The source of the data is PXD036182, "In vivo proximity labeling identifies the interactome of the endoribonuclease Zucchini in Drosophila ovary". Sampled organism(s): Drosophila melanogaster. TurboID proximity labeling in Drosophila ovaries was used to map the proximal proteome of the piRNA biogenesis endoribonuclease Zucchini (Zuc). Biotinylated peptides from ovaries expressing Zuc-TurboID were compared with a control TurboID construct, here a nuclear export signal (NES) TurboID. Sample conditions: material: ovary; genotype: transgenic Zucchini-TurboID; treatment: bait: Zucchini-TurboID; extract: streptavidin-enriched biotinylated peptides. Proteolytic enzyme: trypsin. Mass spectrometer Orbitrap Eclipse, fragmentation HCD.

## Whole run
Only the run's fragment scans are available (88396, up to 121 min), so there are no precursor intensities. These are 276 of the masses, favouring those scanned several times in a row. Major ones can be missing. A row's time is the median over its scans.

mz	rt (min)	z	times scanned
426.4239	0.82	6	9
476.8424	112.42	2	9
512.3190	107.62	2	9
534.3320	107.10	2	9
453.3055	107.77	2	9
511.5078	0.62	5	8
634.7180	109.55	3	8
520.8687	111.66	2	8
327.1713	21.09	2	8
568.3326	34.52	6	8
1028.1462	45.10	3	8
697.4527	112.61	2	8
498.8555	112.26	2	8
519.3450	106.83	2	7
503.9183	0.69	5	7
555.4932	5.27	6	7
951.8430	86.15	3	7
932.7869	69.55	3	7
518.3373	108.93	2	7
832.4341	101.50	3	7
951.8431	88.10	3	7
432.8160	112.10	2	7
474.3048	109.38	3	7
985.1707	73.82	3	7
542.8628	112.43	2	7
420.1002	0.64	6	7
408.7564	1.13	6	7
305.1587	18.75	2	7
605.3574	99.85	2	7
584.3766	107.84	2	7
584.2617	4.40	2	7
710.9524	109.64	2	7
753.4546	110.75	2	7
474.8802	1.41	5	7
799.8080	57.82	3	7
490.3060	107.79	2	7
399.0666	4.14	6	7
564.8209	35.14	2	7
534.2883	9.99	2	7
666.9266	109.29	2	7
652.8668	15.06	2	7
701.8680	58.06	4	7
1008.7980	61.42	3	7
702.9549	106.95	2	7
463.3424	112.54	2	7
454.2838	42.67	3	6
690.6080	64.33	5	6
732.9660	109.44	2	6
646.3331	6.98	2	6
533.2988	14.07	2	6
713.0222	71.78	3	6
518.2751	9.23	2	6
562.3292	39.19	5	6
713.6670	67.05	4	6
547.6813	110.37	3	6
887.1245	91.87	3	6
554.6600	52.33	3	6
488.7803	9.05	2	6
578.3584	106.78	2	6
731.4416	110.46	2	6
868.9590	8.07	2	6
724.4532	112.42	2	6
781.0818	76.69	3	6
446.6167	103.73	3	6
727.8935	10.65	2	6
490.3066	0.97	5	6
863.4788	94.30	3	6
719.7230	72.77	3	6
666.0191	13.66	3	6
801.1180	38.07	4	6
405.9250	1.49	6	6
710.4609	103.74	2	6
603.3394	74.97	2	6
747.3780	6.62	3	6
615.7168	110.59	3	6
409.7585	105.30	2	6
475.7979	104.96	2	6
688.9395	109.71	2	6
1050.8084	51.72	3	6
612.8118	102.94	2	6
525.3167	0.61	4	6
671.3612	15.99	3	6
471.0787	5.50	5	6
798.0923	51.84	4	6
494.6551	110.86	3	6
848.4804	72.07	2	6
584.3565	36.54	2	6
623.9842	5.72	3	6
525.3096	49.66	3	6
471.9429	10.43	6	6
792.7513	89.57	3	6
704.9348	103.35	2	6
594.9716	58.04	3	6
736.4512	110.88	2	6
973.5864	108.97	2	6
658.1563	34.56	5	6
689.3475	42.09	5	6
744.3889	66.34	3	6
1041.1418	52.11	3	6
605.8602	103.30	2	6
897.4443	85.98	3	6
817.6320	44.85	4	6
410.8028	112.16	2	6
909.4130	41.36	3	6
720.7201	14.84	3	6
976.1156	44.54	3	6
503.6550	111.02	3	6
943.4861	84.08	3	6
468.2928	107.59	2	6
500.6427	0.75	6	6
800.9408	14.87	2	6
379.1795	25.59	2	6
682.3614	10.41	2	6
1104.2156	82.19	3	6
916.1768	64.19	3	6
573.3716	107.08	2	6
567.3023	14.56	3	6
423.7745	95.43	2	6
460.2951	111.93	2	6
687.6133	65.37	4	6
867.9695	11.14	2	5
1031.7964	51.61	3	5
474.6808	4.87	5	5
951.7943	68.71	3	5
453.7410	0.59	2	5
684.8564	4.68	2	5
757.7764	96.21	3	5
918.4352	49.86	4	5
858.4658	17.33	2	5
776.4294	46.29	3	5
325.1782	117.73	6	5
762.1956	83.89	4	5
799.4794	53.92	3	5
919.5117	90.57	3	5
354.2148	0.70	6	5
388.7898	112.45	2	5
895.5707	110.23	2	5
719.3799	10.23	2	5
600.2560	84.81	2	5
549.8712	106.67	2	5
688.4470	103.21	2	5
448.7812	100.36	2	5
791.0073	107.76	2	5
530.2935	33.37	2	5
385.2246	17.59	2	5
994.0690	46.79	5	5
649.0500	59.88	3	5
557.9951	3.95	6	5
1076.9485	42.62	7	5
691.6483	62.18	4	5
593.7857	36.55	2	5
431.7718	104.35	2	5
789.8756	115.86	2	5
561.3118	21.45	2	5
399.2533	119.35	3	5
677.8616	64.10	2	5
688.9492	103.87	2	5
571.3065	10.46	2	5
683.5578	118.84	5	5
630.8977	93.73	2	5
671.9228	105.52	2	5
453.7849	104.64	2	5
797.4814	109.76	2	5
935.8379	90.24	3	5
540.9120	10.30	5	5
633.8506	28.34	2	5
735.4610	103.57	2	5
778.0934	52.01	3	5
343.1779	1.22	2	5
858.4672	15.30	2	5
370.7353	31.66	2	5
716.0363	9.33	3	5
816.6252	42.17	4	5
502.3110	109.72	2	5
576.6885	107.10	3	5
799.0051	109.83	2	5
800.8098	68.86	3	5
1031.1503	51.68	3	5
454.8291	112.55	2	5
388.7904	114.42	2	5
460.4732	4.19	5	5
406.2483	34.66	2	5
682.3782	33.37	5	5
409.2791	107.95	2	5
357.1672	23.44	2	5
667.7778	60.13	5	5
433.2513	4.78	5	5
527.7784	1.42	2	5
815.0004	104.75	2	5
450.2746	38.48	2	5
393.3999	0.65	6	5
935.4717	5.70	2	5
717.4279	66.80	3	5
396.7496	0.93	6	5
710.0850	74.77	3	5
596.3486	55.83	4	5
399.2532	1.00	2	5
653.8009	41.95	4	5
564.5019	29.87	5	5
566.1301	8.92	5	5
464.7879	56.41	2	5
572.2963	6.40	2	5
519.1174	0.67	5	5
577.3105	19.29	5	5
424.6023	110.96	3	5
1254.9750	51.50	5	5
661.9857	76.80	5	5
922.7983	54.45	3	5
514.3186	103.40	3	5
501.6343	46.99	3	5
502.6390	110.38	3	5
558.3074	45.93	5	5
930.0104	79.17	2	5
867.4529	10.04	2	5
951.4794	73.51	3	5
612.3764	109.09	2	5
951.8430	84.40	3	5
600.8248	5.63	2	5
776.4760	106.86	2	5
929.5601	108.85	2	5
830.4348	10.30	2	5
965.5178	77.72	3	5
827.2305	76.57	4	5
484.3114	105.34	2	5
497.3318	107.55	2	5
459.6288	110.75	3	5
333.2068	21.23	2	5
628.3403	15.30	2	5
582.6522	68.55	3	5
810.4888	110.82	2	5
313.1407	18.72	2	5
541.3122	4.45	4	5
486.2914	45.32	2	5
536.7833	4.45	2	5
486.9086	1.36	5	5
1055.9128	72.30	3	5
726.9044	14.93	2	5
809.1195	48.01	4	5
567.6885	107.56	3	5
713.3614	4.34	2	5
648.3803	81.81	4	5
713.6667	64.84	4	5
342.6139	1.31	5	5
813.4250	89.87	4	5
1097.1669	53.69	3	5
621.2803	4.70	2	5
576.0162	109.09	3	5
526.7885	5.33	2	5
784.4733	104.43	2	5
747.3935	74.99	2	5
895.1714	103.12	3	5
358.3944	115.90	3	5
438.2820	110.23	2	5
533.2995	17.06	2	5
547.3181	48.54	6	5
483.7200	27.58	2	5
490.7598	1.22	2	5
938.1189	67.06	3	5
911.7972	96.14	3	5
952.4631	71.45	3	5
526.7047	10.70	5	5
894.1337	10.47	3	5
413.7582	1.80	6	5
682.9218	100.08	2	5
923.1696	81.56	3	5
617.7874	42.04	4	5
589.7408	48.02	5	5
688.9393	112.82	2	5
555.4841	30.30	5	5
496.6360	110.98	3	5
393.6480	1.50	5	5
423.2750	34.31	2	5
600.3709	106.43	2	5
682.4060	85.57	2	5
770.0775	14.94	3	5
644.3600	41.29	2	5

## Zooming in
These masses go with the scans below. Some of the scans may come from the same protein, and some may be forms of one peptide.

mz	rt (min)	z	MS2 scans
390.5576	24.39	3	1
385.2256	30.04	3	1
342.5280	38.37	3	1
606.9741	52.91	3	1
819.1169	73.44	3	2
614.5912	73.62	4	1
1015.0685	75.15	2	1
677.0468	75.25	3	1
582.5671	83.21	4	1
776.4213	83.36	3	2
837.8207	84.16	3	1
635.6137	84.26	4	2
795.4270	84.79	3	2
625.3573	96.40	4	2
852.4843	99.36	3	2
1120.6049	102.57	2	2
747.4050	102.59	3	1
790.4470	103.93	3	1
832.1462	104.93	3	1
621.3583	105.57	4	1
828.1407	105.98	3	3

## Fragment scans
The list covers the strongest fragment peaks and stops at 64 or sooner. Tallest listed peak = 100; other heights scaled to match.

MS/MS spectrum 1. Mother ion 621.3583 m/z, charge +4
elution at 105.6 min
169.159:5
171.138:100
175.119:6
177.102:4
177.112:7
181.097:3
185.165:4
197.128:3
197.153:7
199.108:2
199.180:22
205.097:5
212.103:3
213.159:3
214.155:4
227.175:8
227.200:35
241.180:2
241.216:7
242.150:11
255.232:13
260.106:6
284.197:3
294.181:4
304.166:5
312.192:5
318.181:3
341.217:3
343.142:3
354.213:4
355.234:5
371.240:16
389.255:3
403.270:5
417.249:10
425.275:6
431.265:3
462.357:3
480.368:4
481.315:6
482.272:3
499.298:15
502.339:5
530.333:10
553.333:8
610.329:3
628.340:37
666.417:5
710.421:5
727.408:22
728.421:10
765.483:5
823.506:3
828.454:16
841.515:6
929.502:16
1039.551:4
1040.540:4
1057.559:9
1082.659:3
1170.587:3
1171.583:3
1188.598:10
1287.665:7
Match: IIGFVPTILQIVMQTTVEQPVR
ID confidence: secure, 99%
Protein: GH01576p (msk, Q86NK4)
Peak annotations: 175.12 = y1+, 371.24 = y3+, 499.30 = y4+, 628.34 = y5+, 727.41 = y6+, 828.45 = y7+, 929.50 = y8+, 1057.56 = y9+, 1188.60 = y10+, 1287.67 = y11+, 227.18 = b2+, 284.20 = b3+, 431.27 = b4+, 530.33 = b5+, 841.52 = b8+, 1082.66 = b10+, 354.21 = y3-NH3+, 482.27 = y4-NH3+, 610.33 = y5-H2O+, 1039.55 = y9-H2O+, 1040.54 = y9-NH3+, 1170.59 = y10-H2O+, 1171.58 = y10-NH3+, 710.42 = b7-H2O+, 823.51 = b8-H2O+, 199.18 = a2+, 403.27 = a4+, 502.34 = a5+, 177.10 = internal-GF-CO, 181.10 = internal-PT-H2O, 185.17 = internal-IV-CO, 197.13 = internal-VP, 199.11 = internal-PT, 205.10 = internal-GF, 213.16 = internal-IV, 214.16 = internal-LQ-CO, 242.15 = internal-LQ, 260.11 = internal-MQ, 294.18 = internal-PTI-H2O, 304.17 = internal-GFV, 312.19 = internal-PTI, 318.18 = internal-IGF, 341.22 = internal-QIV, 355.23 = internal-ILQ, 417.25 = internal-IGFV, 425.28 = internal-PTIL, 553.33 = internal-PTILQ, 666.42 = internal-PTILQI

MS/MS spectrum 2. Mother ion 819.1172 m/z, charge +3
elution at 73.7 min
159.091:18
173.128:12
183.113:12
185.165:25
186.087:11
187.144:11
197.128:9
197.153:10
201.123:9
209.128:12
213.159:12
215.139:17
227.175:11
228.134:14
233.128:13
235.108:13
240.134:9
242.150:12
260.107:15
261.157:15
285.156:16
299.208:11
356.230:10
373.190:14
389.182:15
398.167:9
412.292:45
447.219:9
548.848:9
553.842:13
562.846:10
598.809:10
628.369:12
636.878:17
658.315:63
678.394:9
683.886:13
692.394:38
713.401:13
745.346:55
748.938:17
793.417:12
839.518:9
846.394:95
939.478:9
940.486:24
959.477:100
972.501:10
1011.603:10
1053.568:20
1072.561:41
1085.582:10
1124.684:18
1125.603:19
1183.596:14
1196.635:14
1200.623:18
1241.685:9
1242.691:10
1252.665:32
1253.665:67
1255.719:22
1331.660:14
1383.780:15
Match: KGILPKAMATIMQIITSPNADNK
ID confidence: secure, 99%
Protein: GH01576p (msk, Q86NK4)
Peak annotations: 261.16 = y2+, 447.22 = y4+, 658.32 = y6+, 745.35 = y7+, 846.39 = y8+, 959.48 = y9+, 1072.56 = y10+, 1200.62 = y11+, 1331.66 = y12+, 299.21 = b3+, 412.29 = b4+, 839.52 = b8+, 1011.60 = b10+, 1124.68 = b11+, 562.85 = b11++, 1255.72 = b12+, 628.37 = b12++, 1383.78 = b13+, 692.39 = b13++, 748.94 = b14++, 1183.60 = y11-NH3+, 553.84 = b11-H2O++, 683.89 = b13-NH3++, 186.09 = internal-NA, 187.14 = internal-TI-CO, 197.13 = internal-TI-H2O, 215.14 = internal-TI, 227.18 = internal-IL, 242.15 = internal-QI, 260.11 = internal-MQ, 373.19 = internal-IMQ, 398.17 = internal-PNAD

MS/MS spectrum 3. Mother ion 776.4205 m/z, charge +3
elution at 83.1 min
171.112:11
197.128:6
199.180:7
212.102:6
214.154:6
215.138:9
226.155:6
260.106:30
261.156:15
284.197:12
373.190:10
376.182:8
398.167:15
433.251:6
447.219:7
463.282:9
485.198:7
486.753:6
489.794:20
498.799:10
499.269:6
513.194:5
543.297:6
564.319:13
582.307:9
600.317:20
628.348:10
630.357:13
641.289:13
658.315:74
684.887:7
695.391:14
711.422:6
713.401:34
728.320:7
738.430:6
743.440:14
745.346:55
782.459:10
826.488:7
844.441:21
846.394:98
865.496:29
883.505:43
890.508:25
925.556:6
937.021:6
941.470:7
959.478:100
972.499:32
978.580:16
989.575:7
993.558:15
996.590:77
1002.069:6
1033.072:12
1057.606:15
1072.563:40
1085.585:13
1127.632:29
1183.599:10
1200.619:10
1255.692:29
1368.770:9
Relative to scan 2, the neutral mass is about 128.09 Da lighter. Recurring here: that scan's y2+, y4+, y6+, y7+, y8+, y9+, y10+ and y11+. Shifted by that mass: scan 2's b3+ to 171.11 (b2+ here), b4+ to 284.20 (b3+ here), b8+ to 711.42 (b7+ here), b10+ to 883.51 (b9+ here), b11+ to 996.59 (b10+ here).
Match: GILPKAMATIMQIITSPNADNK
ID confidence: secure, 99%
Protein: GH01576p (msk, Q86NK4)
Peak annotations: 261.16 = y2+, 376.18 = y3+, 447.22 = y4+, 658.32 = y6+, 745.35 = y7+, 846.39 = y8+, 959.48 = y9+, 1072.56 = y10+, 1200.62 = y11+, 171.11 = b2+, 284.20 = b3+, 711.42 = b7+, 782.46 = b8+, 883.51 = b9+, 996.59 = b10+, 498.80 = b10++, 1127.63 = b11+, 564.32 = b11++, 1255.69 = b12+, 628.35 = b12++, 1368.77 = b13+, 684.89 = b13++, 641.29 = y6-NH3+, 728.32 = y7-NH3+, 941.47 = y9-H2O+, 1183.60 = y11-NH3+, 865.50 = b9-H2O+, 433.25 = b9-H2O++, 978.58 = b10-H2O+, 489.79 = b10-H2O++, 197.13 = internal-TI-H2O, 212.10 = internal-PN, 215.14 = internal-TI, 226.16 = internal-PK, 260.11 = internal-MQ, 373.19 = internal-IMQ, 398.17 = internal-PNAD, 499.27 = internal-PKAMA, 600.32 = internal-PKAMAT

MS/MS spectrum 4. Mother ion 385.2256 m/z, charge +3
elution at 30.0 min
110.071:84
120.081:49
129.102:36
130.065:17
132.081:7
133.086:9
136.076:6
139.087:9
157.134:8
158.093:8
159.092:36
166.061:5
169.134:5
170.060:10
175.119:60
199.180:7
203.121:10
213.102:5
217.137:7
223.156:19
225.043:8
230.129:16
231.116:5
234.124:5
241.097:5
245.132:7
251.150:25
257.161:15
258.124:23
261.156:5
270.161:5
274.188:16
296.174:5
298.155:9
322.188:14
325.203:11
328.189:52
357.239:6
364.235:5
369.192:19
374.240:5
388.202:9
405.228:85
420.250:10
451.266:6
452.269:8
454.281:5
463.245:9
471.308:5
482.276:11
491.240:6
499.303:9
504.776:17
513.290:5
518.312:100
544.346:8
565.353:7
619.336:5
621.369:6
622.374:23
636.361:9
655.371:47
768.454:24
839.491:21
Match: KWALHIMVR
ID confidence: secure, 99%
Protein: GH01576p (msk, Q86NK4)
Peak annotations: 175.12 = y1+, 274.19 = y2+, 405.23 = y3+, 518.31 = y4+, 655.37 = y5+, 328.19 = y5++, 768.45 = y6+, 839.49 = y7+, 420.25 = y7++, 513.29 = y8++, 158.09 = b2++, 499.30 = b4+, 636.36 = b5+, 257.16 = y2-NH3+, 388.20 = y3-NH3+, 504.78 = y8-NH3++, 298.16 = b2-NH3+, 369.19 = b3-NH3+, 482.28 = b4-NH3+, 619.34 = b5-NH3+, 471.31 = a4+, 203.12 = internal-MV-CO, 217.14 = internal-IM-CO, 223.16 = internal-LH-CO, 230.13 = internal-WA-CO, 231.12 = internal-MV, 245.13 = internal-IM, 251.15 = internal-LH, 258.12 = internal-WA, 322.19 = internal-ALH, 364.24 = internal-LHI, 110.07 = imm. H, 159.09 = imm. W

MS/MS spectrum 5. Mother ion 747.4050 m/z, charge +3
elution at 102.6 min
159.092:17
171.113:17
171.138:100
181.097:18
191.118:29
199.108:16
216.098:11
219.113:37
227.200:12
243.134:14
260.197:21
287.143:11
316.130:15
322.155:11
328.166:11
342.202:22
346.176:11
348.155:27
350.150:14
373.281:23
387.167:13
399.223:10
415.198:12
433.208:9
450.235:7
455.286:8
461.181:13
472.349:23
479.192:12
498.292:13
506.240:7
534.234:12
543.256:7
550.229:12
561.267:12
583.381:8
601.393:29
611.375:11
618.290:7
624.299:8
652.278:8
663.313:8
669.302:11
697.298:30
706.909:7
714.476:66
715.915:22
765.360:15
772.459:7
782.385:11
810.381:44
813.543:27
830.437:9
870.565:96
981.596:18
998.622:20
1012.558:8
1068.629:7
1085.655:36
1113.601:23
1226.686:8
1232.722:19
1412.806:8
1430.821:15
Match: FAEWYLPTFSQGVLEVLLK
ID confidence: secure, 99%
Protein: GH01576p (msk, Q86NK4)
Peak annotations: 260.20 = y2+, 373.28 = y3+, 472.35 = y4+, 601.39 = y5+, 714.48 = y6+, 813.54 = y7+, 870.57 = y8+, 998.62 = y9+, 1085.66 = y10+, 1232.72 = y11+, 1430.82 = y13+, 715.92 = y13++, 772.46 = y14++, 219.11 = b2+, 348.16 = b3+, 534.23 = b4+, 697.30 = b5+, 810.38 = b6+, 583.38 = y5-H2O+, 981.60 = y9-NH3+, 1068.63 = y10-NH3+, 1412.81 = y13-H2O+, 706.91 = y13-H2O++, 191.12 = a2+, 506.24 = a4+, 669.30 = a5+, 782.39 = a6+, 171.11 = internal-PT-CO, 181.10 = internal-PT-H2O, 199.11 = internal-PT, 216.10 = internal-SQ, 243.13 = internal-LE, 316.13 = internal-EW, 322.16 = internal-WY-CO, 328.17 = internal-PTF-H2O, 342.20 = internal-VLE, 346.18 = internal-PTF, 350.15 = internal-WY, 387.17 = internal-AEW, 399.22 = internal-GVLE, 433.21 = internal-PTFS, 455.29 = internal-LEVL, 461.18 = internal-EWY-H2O, 479.19 = internal-EWY, 550.23 = internal-AEWY, 561.27 = internal-PTFSQ, 618.29 = internal-PTFSQG, 159.09 = imm. W

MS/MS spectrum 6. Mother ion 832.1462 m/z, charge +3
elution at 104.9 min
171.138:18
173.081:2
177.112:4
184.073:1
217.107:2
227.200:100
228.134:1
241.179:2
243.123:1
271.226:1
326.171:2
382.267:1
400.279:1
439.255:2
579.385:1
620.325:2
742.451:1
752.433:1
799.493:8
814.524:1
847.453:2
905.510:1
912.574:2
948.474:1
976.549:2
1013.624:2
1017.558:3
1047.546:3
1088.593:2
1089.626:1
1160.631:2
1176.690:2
Match: (pyro)-QILKIYYALTQYTLPLDLITK
ID confidence: probable, 90%
Protein: GH01576p (msk, Q86NK4)
Peak annotations: 799.49 = y7+, 912.57 = y8+, 1013.62 = y9+, 1176.69 = y10+, 579.39 = b5+, 742.45 = b6+, 905.51 = b7+, 976.55 = b8+, 1089.63 = b9+

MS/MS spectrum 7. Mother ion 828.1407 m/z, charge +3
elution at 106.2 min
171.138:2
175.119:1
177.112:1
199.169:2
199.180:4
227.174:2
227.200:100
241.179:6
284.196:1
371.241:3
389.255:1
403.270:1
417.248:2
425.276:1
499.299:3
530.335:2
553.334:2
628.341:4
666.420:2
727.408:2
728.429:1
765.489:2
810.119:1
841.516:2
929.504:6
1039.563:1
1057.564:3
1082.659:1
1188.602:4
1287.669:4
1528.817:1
The same neutral mass as scan 1, in a different charge state. The peaks in common include that scan's y3+, y4+, y5+, y6+, y8+, y9+, y10+ and y11+.
Match: IIGFVPTILQIVMQTTVEQPVR
ID confidence: secure, 99%
Protein: GH01576p (msk, Q86NK4)
Peak annotations: 175.12 = y1+, 371.24 = y3+, 499.30 = y4+, 628.34 = y5+, 727.41 = y6+, 929.50 = y8+, 1057.56 = y9+, 1188.60 = y10+, 1287.67 = y11+, 1528.82 = y13+, 227.17 = b2+, 284.20 = b3+, 530.34 = b5+, 728.43 = b7+, 841.52 = b8+, 1082.66 = b10+, 199.18 = a2+, 417.25 = internal-IGFV, 425.28 = internal-PTIL, 553.33 = internal-PTILQ, 666.42 = internal-PTILQI

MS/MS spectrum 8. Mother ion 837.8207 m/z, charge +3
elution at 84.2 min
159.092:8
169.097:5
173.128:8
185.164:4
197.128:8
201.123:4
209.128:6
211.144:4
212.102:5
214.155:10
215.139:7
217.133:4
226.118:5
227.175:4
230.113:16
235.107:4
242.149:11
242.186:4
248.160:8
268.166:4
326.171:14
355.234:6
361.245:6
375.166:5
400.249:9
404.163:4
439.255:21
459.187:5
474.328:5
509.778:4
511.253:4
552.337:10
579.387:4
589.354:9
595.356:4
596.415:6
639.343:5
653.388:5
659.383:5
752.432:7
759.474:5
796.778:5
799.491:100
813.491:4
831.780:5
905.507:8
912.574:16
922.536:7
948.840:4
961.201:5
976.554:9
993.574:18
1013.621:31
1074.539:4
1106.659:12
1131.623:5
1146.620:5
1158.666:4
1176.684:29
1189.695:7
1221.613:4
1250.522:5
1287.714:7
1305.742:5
Compared with scan 6, the neutral mass is about 17.02 Da heavier. Recurring here: scan 6's y7+, y8+, y9+ and y10+. Moved by the same mass: that scan's b5+ to 596.42, b6+ to 759.47, b7+ to 922.54, b8+ to 993.57, b9+ to 1106.66.
Match: QILKIYYALTQYTLPLDLITK
ID confidence: secure, 99%
Protein: GH01576p (msk, Q86NK4)
Peak annotations: 248.16 = y2+, 361.25 = y3+, 474.33 = y4+, 589.35 = y5+, 799.49 = y7+, 400.25 = y7++, 912.57 = y8+, 1013.62 = y9+, 1176.68 = y10+, 242.15 = b2+, 355.23 = b3+, 596.42 = b5+, 759.47 = b6+, 922.54 = b7+, 993.57 = b8+, 1106.66 = b9+, 905.51 = b15++, 1158.67 = y10-H2O+, 1287.71 = y11-NH3+, 579.39 = b5-NH3+, 976.55 = b8-NH3+, 1189.70 = b10-H2O+, 595.36 = b10-H2O++, 659.38 = b11-H2O++, 214.16 = a2+, 197.13 = internal-LT-H2O, 211.14 = internal-LP, 212.10 = internal-TQ-H2O, 215.14 = internal-LT, 227.18 = internal-IL, 230.11 = internal-TQ, 235.11 = internal-YA, 242.19 = internal-LK, 326.17 = internal-PLD, 439.26 = internal-LPLD, 511.25 = internal-IYYA, 552.34 = internal-PLDLI, 653.39 = internal-PLDLIT

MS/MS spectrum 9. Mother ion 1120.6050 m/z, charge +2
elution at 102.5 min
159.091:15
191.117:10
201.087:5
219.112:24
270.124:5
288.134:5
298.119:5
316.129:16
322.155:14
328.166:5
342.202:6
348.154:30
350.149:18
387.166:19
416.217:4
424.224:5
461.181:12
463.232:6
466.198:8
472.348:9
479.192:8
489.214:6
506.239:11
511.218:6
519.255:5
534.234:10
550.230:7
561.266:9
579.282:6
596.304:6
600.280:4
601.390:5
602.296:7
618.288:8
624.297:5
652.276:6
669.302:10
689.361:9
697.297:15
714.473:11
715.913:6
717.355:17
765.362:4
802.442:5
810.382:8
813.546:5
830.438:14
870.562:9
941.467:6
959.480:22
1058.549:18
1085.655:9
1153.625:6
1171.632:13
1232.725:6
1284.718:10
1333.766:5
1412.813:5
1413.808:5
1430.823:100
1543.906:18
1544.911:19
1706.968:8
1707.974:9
The same neutral mass as scan 5, at another charge and at about the same time. The peaks in common include that scan's y5+, y6+, y7+, y8+, y10+, y11+, y13+ and y13++.
Match: FAEWYLPTFSQGVLEVLLK
ID confidence: secure, 99%
Protein: GH01576p (msk, Q86NK4)
Peak annotations: 472.35 = y4+, 601.39 = y5+, 714.47 = y6+, 813.55 = y7+, 870.56 = y8+, 1085.66 = y10+, 1232.73 = y11+, 1333.77 = y12+, 1430.82 = y13+, 715.91 = y13++, 1543.91 = y14+, 1706.97 = y15+, 219.11 = b2+, 348.15 = b3+, 534.23 = b4+, 697.30 = b5+, 810.38 = b6+, 1412.81 = y13-H2O+, 1413.81 = y13-NH3+, 191.12 = a2+, 506.24 = a4+, 669.30 = a5+, 201.09 = internal-AE, 288.13 = internal-EW-CO, 298.12 = internal-EW-H2O, 316.13 = internal-EW, 322.16 = internal-WY-CO, 342.20 = internal-VLE, 350.15 = internal-WY, 387.17 = internal-AEW, 461.18 = internal-EWY-H2O, 463.23 = internal-WYL, 479.19 = internal-EWY, 550.23 = internal-AEWY, 561.27 = internal-PTFSQ, 618.29 = internal-PTFSQG, 159.09 = imm. W, 1544.91 = y14+ iso1, 1707.97 = y15+ iso1

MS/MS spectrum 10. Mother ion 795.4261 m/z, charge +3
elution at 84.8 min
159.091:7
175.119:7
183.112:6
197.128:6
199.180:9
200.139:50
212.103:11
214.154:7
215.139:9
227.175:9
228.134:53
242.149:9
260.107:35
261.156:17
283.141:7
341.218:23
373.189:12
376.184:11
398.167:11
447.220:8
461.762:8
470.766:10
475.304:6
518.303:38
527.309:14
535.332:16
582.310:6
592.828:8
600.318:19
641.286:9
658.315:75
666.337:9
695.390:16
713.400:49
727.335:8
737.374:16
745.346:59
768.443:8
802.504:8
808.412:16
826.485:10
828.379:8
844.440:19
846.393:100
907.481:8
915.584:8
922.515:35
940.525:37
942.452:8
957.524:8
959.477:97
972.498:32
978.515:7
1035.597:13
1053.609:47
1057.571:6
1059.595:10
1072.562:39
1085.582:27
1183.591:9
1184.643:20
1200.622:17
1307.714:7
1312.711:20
Match: (cam)-GILPKAMATIMQIITSPNADNK
ID confidence: uncertain, 45%
Close rivals: another sequence or form - uncertain, 55%
Protein: GH01576p (msk, Q86NK4), if the peptide is right
Peak annotations: 261.16 = y2+, 376.18 = y3+, 447.22 = y4+, 658.32 = y6+, 745.35 = y7+, 846.39 = y8+, 959.48 = y9+, 1072.56 = y10+, 1200.62 = y11+, 666.34 = y12++, 228.13 = b2+, 341.22 = b3+, 768.44 = b7+, 940.53 = b9+, 470.77 = b9++, 1053.61 = b10+, 527.31 = b10++, 1184.64 = b11+, 592.83 = b11++, 1312.71 = b12+, 713.40 = b13++, 641.29 = y6-NH3+, 727.34 = y7-H2O+, 828.38 = y8-H2O+, 942.45 = y9-NH3+, 1183.59 = y11-NH3+, 922.52 = b9-H2O+, 461.76 = b9-H2O++, 1035.60 = b10-H2O+, 518.30 = b10-H2O++, 200.14 = a2+, 197.13 = internal-TI-H2O, 199.18 = internal-IL-CO, 212.10 = internal-PN, 214.15 = internal-QI-CO, 215.14 = internal-TI, 227.18 = internal-IL, 242.15 = internal-QI, 260.11 = internal-MQ, 283.14 = internal-PNA, 373.19 = internal-IMQ, 398.17 = internal-PNAD, 600.32 = internal-PKAMAT

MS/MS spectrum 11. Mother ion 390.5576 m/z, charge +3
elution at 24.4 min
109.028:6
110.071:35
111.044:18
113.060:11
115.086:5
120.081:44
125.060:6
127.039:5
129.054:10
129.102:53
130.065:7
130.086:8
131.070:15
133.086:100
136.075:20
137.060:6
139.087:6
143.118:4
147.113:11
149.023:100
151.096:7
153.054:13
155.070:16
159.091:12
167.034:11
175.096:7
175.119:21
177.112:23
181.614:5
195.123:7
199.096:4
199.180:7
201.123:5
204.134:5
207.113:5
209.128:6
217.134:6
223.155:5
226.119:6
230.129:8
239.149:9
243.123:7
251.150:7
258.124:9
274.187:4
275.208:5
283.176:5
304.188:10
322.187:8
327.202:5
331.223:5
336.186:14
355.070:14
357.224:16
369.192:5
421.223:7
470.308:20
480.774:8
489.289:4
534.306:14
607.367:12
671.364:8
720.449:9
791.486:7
Relative to scan 4, this peptide measures about 16.00 Da heavier. The peaks in common include scan 4's y1+ and y2+. Shifted by that mass, divided by the ion's charge: that scan's y3+ to 421.22, y4+ to 534.31, y5+ to 671.36, y5++ to 336.19.
Match: KWALHIM(ox)VR
ID confidence: probable, 90%
Protein: GH01576p (msk, Q86NK4)
Peak annotations: 175.12 = y1+, 274.19 = y2+, 421.22 = y3+, 534.31 = y4+, 671.36 = y5+, 336.19 = y5++, 357.22 = y3-CH4SO+, 470.31 = y4-CH4SO+, 607.37 = y5-CH4SO+, 304.19 = y5-CH4SO++, 720.45 = y6-CH4SO+, 791.49 = y7-CH4SO+, 369.19 = b3-NH3+, 110.07 = imm. H, 159.09 = imm. W

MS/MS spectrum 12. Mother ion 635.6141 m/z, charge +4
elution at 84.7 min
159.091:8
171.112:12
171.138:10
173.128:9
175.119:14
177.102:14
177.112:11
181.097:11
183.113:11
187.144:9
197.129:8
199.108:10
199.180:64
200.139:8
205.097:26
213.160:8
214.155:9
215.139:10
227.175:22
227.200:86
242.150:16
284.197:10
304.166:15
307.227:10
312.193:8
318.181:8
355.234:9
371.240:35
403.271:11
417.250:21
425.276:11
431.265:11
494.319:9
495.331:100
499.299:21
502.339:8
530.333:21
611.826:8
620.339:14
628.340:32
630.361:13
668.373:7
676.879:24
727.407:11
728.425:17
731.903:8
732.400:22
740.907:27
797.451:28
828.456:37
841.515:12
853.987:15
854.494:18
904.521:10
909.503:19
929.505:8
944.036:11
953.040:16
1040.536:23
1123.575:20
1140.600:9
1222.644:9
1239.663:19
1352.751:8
Match: unknown

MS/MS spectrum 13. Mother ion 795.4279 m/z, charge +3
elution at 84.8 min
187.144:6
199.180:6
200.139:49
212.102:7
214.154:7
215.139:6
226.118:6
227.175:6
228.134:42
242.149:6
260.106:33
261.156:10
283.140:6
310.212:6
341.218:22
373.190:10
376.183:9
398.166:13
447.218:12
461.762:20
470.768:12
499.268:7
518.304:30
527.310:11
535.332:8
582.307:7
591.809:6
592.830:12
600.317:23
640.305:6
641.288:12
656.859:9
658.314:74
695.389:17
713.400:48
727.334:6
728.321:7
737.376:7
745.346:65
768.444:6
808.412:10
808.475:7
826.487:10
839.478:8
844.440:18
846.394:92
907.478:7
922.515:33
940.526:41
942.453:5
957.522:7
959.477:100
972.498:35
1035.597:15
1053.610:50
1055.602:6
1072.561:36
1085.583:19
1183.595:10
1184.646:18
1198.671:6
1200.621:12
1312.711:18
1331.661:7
Against scan 3, this peptide measures about 57.02 Da heavier. Shared peaks include that scan's y3+, y4+, y6+, y7+, y8+, y9+, y10+ and y11+. Shifted by that mass: scan 3's b2+ to 228.13, b3+ to 341.22, b7+ to 768.44, b8+ to 839.48, b9+ to 940.53.
Match: (cam)-GILPKAMATIMQIITSPNADNK
ID confidence: uncertain, 50%
Close rivals: another sequence or form - uncertain, 50%
Protein: GH01576p (msk, Q86NK4), if the peptide is right
Peak annotations: 261.16 = y2+, 376.18 = y3+, 447.22 = y4+, 658.31 = y6+, 745.35 = y7+, 846.39 = y8+, 959.48 = y9+, 1072.56 = y10+, 1200.62 = y11+, 1331.66 = y12+, 228.13 = b2+, 341.22 = b3+, 768.44 = b7+, 839.48 = b8+, 940.53 = b9+, 470.77 = b9++, 1053.61 = b10+, 527.31 = b10++, 1184.65 = b11+, 592.83 = b11++, 1312.71 = b12+, 656.86 = b12++, 713.40 = b13++, 640.31 = y6-H2O+, 641.29 = y6-NH3+, 727.33 = y7-H2O+, 728.32 = y7-NH3+, 942.45 = y9-NH3+, 1183.60 = y11-NH3+, 591.81 = y11-H2O++, 922.52 = b9-H2O+, 461.76 = b9-H2O++, 1035.60 = b10-H2O+, 518.30 = b10-H2O++, 200.14 = a2+, 187.14 = internal-TI-CO, 199.18 = internal-IL-CO, 212.10 = internal-PN, 214.15 = internal-QI-CO, 215.14 = internal-TI, 227.18 = internal-IL, 242.15 = internal-QI, 260.11 = internal-MQ, 283.14 = internal-PNA, 373.19 = internal-IMQ, 398.17 = internal-PNAD, 499.27 = internal-PKAMA, 600.32 = internal-PKAMAT

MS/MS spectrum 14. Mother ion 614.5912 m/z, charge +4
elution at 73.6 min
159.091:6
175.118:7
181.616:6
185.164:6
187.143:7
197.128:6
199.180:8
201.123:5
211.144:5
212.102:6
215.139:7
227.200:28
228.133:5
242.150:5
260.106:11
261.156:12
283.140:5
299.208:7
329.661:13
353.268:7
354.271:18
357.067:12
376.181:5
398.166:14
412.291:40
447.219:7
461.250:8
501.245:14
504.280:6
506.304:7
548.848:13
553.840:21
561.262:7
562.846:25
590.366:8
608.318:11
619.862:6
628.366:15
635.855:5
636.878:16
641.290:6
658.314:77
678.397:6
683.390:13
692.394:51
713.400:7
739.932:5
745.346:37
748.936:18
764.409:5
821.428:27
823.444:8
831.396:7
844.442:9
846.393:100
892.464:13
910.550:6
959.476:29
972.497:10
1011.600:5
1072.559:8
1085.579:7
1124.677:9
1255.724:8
The same neutral mass as scan 2, in a different charge state and at about the same time. The peaks in common include that scan's b14++, y2+, y4+, y6+, y7+, y8+, y9+ and y10+.
Match: KGILPKAMATIMQIITSPNADNK
ID confidence: secure, 99%
Protein: GH01576p (msk, Q86NK4)
Peak annotations: 261.16 = y2+, 376.18 = y3+, 447.22 = y4+, 561.26 = y5+, 658.31 = y6+, 329.66 = y6++, 745.35 = y7+, 846.39 = y8+, 959.48 = y9+, 1072.56 = y10+, 299.21 = b3+, 412.29 = b4+, 910.55 = b9+, 1011.60 = b10+, 506.30 = b10++, 1124.68 = b11+, 562.85 = b11++, 1255.72 = b12+, 628.37 = b12++, 692.39 = b13++, 748.94 = b14++, 641.29 = y6-NH3+, 553.84 = b11-H2O++, 683.39 = b13-H2O++, 739.93 = b14-H2O++, 187.14 = internal-TI-CO, 197.13 = internal-TI-H2O, 211.14 = internal-LP, 212.10 = internal-PN, 215.14 = internal-TI, 242.15 = internal-QI, 260.11 = internal-MQ, 283.14 = internal-PNA, 398.17 = internal-PNAD
Likely interfering peptide: INYLIGGFAAGGVFGAWK (3+, m/z 614.33): 228.13 = b2+, 461.25 = y4+, 504.28 = b4+, 608.32 = y5+, 764.41 = y7+, 821.43 = y8+, 892.46 = y9+

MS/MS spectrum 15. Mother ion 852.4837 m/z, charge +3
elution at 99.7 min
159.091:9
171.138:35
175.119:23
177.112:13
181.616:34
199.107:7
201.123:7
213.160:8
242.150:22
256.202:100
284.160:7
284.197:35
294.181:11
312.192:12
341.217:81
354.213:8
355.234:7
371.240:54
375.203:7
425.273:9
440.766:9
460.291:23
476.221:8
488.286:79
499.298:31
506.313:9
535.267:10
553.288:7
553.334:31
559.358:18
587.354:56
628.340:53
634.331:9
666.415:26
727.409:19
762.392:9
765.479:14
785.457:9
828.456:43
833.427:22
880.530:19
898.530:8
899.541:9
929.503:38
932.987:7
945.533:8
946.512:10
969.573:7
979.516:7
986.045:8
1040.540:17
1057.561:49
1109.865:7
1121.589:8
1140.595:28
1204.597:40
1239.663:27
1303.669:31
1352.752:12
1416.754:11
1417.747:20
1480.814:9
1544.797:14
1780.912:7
Against scan 1, this peptide measures about 73.03 Da heavier. Recurring here: that scan's y1+, y3+, y4+, y5+, y6+, y7+, y8+ and y9+.
Match: (cam)-IIGFVPTILQIVM(ox)QTTVEQPVR
ID confidence: favoured, 75%
Close rivals: another sequence or form - outside chance, 25%
Protein: GH01576p (msk, Q86NK4), if the peptide is right
Peak annotations: 175.12 = y1+, 371.24 = y3+, 499.30 = y4+, 628.34 = y5+, 727.41 = y6+, 828.46 = y7+, 929.50 = y8+, 1057.56 = y9+, 1204.60 = y10+, 1303.67 = y11+, 1416.75 = y12+, 1544.80 = y13+, 284.20 = b2+, 341.22 = b3+, 488.29 = b4+, 587.35 = b5+, 785.46 = b7+, 898.53 = b8+, 354.21 = y3-NH3+, 1040.54 = y9-NH3+, 1140.60 = y10-CH4SO+, 1239.66 = y11-CH4SO+, 1352.75 = y12-CH4SO+, 1480.81 = y13-CH4SO+, 880.53 = b8-H2O+, 256.20 = a2+, 460.29 = a4+, 559.36 = a5+, 199.11 = internal-PT, 201.12 = internal-TV, 213.16 = internal-IV, 242.15 = internal-LQ, 294.18 = internal-PTI-H2O, 312.19 = internal-PTI, 355.23 = internal-ILQ, 425.27 = internal-PTIL, 553.33 = internal-PTILQ, 666.42 = internal-PTILQI

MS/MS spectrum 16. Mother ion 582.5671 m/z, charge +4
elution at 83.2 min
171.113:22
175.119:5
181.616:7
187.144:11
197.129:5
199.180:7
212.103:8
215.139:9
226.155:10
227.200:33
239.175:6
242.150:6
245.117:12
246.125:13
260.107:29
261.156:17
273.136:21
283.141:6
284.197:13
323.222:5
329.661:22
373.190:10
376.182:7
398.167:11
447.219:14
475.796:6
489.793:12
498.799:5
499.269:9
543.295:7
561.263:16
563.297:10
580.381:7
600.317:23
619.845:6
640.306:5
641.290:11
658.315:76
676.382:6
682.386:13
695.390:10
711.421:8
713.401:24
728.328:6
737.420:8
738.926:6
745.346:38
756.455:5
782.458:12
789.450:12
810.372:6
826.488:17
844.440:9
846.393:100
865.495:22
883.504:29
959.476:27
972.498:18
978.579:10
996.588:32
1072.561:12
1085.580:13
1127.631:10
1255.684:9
The same neutral mass as scan 3, in a different charge state and at about the same time. The peaks in common include scan 3's y2+, y3+, y4+, y6+, y7+, y8+, y9+ and y10+.
Match: GILPKAMATIMQIITSPNADNK
ID confidence: secure, 99%
Protein: GH01576p (msk, Q86NK4)
Peak annotations: 261.16 = y2+, 376.18 = y3+, 447.22 = y4+, 561.26 = y5+, 658.32 = y6+, 329.66 = y6++, 745.35 = y7+, 846.39 = y8+, 959.48 = y9+, 1072.56 = y10+, 171.11 = b2+, 284.20 = b3+, 580.38 = b6+, 711.42 = b7+, 782.46 = b8+, 883.50 = b9+, 996.59 = b10+, 498.80 = b10++, 1127.63 = b11+, 1255.68 = b12+, 640.31 = y6-H2O+, 641.29 = y6-NH3+, 865.50 = b9-H2O+, 978.58 = b10-H2O+, 489.79 = b10-H2O++, 676.38 = b13-NH3++, 187.14 = internal-TI-CO, 197.13 = internal-TI-H2O, 212.10 = internal-PN, 215.14 = internal-TI, 226.16 = internal-PK, 242.15 = internal-QI, 260.11 = internal-MQ, 283.14 = internal-PNA, 373.19 = internal-IMQ, 398.17 = internal-PNAD, 499.27 = internal-PKAMA, 600.32 = internal-PKAMAT

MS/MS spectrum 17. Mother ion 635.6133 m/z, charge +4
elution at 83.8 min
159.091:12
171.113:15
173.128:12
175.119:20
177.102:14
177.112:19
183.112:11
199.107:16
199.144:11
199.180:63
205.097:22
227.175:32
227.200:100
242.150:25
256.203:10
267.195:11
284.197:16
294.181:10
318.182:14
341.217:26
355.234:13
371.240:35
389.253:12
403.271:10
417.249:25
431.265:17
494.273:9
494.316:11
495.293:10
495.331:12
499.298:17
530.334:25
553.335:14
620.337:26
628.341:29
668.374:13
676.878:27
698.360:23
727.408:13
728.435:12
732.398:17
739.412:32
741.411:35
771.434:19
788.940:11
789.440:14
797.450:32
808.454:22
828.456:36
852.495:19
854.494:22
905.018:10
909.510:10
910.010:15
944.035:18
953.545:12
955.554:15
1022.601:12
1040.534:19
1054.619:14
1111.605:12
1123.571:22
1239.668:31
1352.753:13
Match: no confident match

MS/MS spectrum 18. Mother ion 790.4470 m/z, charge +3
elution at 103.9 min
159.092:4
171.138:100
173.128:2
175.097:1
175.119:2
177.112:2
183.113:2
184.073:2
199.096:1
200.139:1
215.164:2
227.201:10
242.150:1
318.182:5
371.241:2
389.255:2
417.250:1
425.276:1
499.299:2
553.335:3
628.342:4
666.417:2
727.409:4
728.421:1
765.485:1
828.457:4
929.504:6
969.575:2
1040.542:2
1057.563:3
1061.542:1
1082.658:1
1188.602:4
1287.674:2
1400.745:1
Relative to scan 7, this peptide measures about 113.08 Da lighter. The peaks in common include scan 7's y3+, y4+, y5+, y6+, y8+, y9+, y10+ and y11+. Moved by the same mass: that scan's b5+ to 417.25 (b4+ here), b10+ to 969.58 (b9+ here).
Match: IGFVPTILQIVMQTTVEQPVR
ID confidence: secure, 99%
Protein: GH01576p (msk, Q86NK4)
Peak annotations: 175.12 = y1+, 371.24 = y3+, 499.30 = y4+, 628.34 = y5+, 727.41 = y6+, 828.46 = y7+, 929.50 = y8+, 1057.56 = y9+, 1188.60 = y10+, 1287.67 = y11+, 1400.75 = y12+, 318.18 = b3+, 417.25 = b4+, 969.58 = b9+, 1082.66 = b10+, 1040.54 = y9-NH3+, 389.26 = a4+, 425.28 = internal-PTIL, 553.34 = internal-PTILQ, 666.42 = internal-PTILQI

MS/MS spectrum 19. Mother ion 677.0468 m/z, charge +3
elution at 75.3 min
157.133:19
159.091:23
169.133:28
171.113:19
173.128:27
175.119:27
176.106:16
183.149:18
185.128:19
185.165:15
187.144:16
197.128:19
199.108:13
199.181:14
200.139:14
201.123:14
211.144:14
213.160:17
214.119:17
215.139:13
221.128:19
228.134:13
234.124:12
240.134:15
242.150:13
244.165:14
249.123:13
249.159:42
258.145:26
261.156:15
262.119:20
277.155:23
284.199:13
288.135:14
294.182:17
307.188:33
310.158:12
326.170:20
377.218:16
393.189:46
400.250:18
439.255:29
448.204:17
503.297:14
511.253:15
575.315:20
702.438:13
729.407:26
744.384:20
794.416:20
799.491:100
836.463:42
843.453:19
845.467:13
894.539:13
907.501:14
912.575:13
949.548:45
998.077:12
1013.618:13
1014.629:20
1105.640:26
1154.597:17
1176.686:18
Relative to scan 8, the neutral mass is about 482.32 Da lighter. Recurring here: that scan's y7+, y7++, y8+, y9+ and y10+. Moved by the same mass: that scan's b6+ to 277.16 (b2+ here), b8+ to 511.25 (b4+ here).
Match: IYYALTQYTLPLDLITK
ID confidence: probable, 90%
Protein: GH01576p (msk, Q86NK4)
Peak annotations: 702.44 = y6+, 799.49 = y7+, 400.25 = y7++, 912.58 = y8+, 1013.62 = y9+, 1176.69 = y10+, 277.16 = b2+, 511.25 = b4+, 249.16 = a2+

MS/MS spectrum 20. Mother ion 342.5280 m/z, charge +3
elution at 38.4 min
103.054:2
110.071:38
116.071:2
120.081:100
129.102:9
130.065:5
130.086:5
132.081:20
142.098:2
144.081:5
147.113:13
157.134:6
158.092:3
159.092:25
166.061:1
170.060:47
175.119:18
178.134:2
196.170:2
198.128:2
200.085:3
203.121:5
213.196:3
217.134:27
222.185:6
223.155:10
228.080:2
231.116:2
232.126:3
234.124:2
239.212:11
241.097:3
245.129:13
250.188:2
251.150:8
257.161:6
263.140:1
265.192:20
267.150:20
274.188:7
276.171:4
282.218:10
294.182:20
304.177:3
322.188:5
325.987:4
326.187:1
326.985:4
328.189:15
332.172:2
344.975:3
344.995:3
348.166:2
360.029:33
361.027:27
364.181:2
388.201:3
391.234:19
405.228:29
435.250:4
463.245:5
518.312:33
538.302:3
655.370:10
Compared with scan 4, this peptide measures about 128.09 Da lighter. Recurring here: that scan's y1+, y2+, y3+, y4+, y5+ and y5++.
Match: WALHIMVR
ID confidence: secure, 99%
Protein: GH01576p (msk, Q86NK4)
Peak annotations: 175.12 = y1+, 274.19 = y2+, 405.23 = y3+, 518.31 = y4+, 655.37 = y5+, 328.19 = y5++, 158.09 = y1-NH3+, 257.16 = y2-NH3+, 388.20 = y3-NH3+, 322.19 = internal-ALH, 110.07 = imm. H, 159.09 = imm. W

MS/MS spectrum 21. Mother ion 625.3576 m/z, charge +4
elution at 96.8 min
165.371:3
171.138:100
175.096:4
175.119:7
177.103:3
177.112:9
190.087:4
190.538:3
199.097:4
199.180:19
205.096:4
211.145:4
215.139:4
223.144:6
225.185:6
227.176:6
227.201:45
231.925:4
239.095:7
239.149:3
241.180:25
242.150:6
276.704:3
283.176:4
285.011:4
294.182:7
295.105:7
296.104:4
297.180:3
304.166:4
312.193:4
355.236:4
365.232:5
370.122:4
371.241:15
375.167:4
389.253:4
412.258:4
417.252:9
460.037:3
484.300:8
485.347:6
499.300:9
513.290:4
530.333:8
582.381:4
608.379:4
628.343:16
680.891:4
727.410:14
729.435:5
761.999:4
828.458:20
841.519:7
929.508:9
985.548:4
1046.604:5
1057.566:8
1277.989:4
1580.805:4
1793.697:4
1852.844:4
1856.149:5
Compared with scan 1, the neutral mass is about 16.00 Da heavier. Shared peaks include that scan's y1+, y3+, y4+, y5+, y6+, y7+, y8+ and y9+.
Match: IIGFVPTILQIVM(ox)QTTVEQPVR
ID confidence: secure, 99%
Protein: GH01576p (msk, Q86NK4)
Peak annotations: 175.12 = y1+, 371.24 = y3+, 499.30 = y4+, 628.34 = y5+, 727.41 = y6+, 828.46 = y7+, 929.51 = y8+, 1057.57 = y9+, 227.18 = b2+, 530.33 = b5+, 841.52 = b8+, 199.18 = a2+, 294.18 = internal-PTI-H2O, 304.17 = internal-GFV, 312.19 = internal-PTI, 355.24 = internal-ILQ, 375.17 = internal-VM(ox)Q, 417.25 = internal-IGFV

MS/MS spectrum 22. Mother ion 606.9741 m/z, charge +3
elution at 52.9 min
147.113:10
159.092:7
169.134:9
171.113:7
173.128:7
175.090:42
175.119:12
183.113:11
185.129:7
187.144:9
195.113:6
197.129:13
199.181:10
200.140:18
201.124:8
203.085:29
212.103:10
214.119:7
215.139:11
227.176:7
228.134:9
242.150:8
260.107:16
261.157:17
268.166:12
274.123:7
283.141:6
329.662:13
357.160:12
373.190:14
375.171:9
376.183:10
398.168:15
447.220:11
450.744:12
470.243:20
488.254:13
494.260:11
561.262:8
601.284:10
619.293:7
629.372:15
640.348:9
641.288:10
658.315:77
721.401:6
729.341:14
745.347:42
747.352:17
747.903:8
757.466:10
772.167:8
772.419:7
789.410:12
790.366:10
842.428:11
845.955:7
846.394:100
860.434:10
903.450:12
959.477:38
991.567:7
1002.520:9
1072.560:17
Compared with scan 16, the neutral mass is about 508.34 Da lighter. Recurring here: that scan's y4+, y5+, y6+, y6++, y7+, y8+, y9+ and y10+. Shifted by that mass: scan 16's b7+ to 203.09 (b2+ here), b8+ to 274.12 (b3+ here), b9+ to 375.17 (b4+ here), b10+ to 488.25 (b5+ here), b11+ to 619.29 (b6+ here).
Match: AMATIMQIITSPNADNK
ID confidence: secure, 99%
Protein: GH01576p (msk, Q86NK4)
Peak annotations: 147.11 = y1+, 261.16 = y2+, 376.18 = y3+, 447.22 = y4+, 561.26 = y5+, 658.32 = y6+, 329.66 = y6++, 745.35 = y7+, 846.39 = y8+, 959.48 = y9+, 1072.56 = y10+, 203.09 = b2+, 274.12 = b3+, 375.17 = b4+, 488.25 = b5+, 619.29 = b6+, 747.35 = b7+, 860.43 = b8+, 641.29 = y6-NH3+, 357.16 = b4-H2O+, 470.24 = b5-H2O+, 601.28 = b6-H2O+, 729.34 = b7-H2O+, 842.43 = b8-H2O+, 175.09 = a2+, 187.14 = internal-TI-CO, 197.13 = internal-TI-H2O, 199.18 = internal-II-CO, 212.10 = internal-PN, 215.14 = internal-TI, 227.18 = internal-II, 242.15 = internal-QI, 260.11 = internal-MQ, 283.14 = internal-PNA, 373.19 = internal-IMQ, 398.17 = internal-PNAD

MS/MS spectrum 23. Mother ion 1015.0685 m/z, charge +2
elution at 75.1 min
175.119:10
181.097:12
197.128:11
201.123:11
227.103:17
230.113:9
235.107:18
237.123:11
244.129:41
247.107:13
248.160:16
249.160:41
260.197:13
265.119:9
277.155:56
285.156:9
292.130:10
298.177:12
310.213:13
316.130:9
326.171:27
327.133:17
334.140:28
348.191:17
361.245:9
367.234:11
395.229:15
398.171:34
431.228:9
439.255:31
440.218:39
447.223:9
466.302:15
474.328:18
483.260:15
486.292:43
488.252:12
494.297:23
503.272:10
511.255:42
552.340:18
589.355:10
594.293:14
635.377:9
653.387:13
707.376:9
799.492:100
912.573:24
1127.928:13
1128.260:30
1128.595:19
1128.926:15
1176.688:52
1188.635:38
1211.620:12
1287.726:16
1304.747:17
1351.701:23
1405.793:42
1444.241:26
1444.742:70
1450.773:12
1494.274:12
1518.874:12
Same neutral mass as scan 19, in a different charge state and at about the same time. Recurring here: scan 19's b2+, b4+, y7+, y8+ and y10+.
Match: IYYALTQYTLPLDLITK
ID confidence: secure, 99%
Protein: GH01576p (msk, Q86NK4)
Peak annotations: 248.16 = y2+, 361.25 = y3+, 474.33 = y4+, 589.36 = y5+, 799.49 = y7+, 912.57 = y8+, 1176.69 = y10+, 1304.75 = y11+, 1405.79 = y12+, 1518.87 = y13+, 277.16 = b2+, 440.22 = b3+, 511.26 = b4+, 1287.73 = y11-NH3+, 707.38 = b6-H2O+, 249.16 = a2+, 483.26 = a4+, 326.17 = internal-PLD, 348.19 = internal-YAL, 398.17 = internal-YYA, 439.26 = internal-LPLD, 552.34 = internal-PLDLI, 653.39 = internal-PLDLIT

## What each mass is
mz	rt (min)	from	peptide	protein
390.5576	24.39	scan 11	KWALHIM(ox)VR	msk
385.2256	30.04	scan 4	KWALHIMVR	msk
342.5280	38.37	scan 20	WALHIMVR	msk
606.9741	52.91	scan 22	AMATIMQIITSPNADNK	msk
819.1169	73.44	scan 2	KGILPKAMATIMQIITSPNADNK	msk
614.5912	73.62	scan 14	KGILPKAMATIMQIITSPNADNK	msk
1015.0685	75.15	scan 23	IYYALTQYTLPLDLITK	msk
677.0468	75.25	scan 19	IYYALTQYTLPLDLITK	msk
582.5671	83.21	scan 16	GILPKAMATIMQIITSPNADNK	msk
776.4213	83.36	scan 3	GILPKAMATIMQIITSPNADNK	msk
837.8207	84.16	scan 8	QILKIYYALTQYTLPLDLITK	msk
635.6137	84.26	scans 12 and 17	not assigned	-
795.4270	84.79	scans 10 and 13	(cam)-GILPKAMATIMQIITSPNADNK (uncertain)	msk, if the peptide is right
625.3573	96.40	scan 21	IIGFVPTILQIVM(ox)QTTVEQPVR	msk
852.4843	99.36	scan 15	(cam)-IIGFVPTILQIVM(ox)QTTVEQPVR (uncertain)	msk, if the peptide is right
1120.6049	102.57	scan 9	FAEWYLPTFSQGVLEVLLK	msk
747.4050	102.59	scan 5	FAEWYLPTFSQGVLEVLLK	msk
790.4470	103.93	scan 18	IGFVPTILQIVMQTTVEQPVR	msk
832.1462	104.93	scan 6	(pyro)-QILKIYYALTQYTLPLDLITK	msk
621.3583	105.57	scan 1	IIGFVPTILQIVMQTTVEQPVR	msk
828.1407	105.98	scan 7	IIGFVPTILQIVMQTTVEQPVR	msk

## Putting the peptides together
- Scans 1, 2, 3, 4, 5, 6, 7, 8, 9, 11, 14, 16, 18, 19, 20, 21, 22 and 23: 10 peptides of GH01576p (msk, Q86NK4). These scans cover residues 34-55, 204-224, 263-271, 290-308 and 407-429 of its 1049 residues. Scans 10, 13 and 15 may belong here too.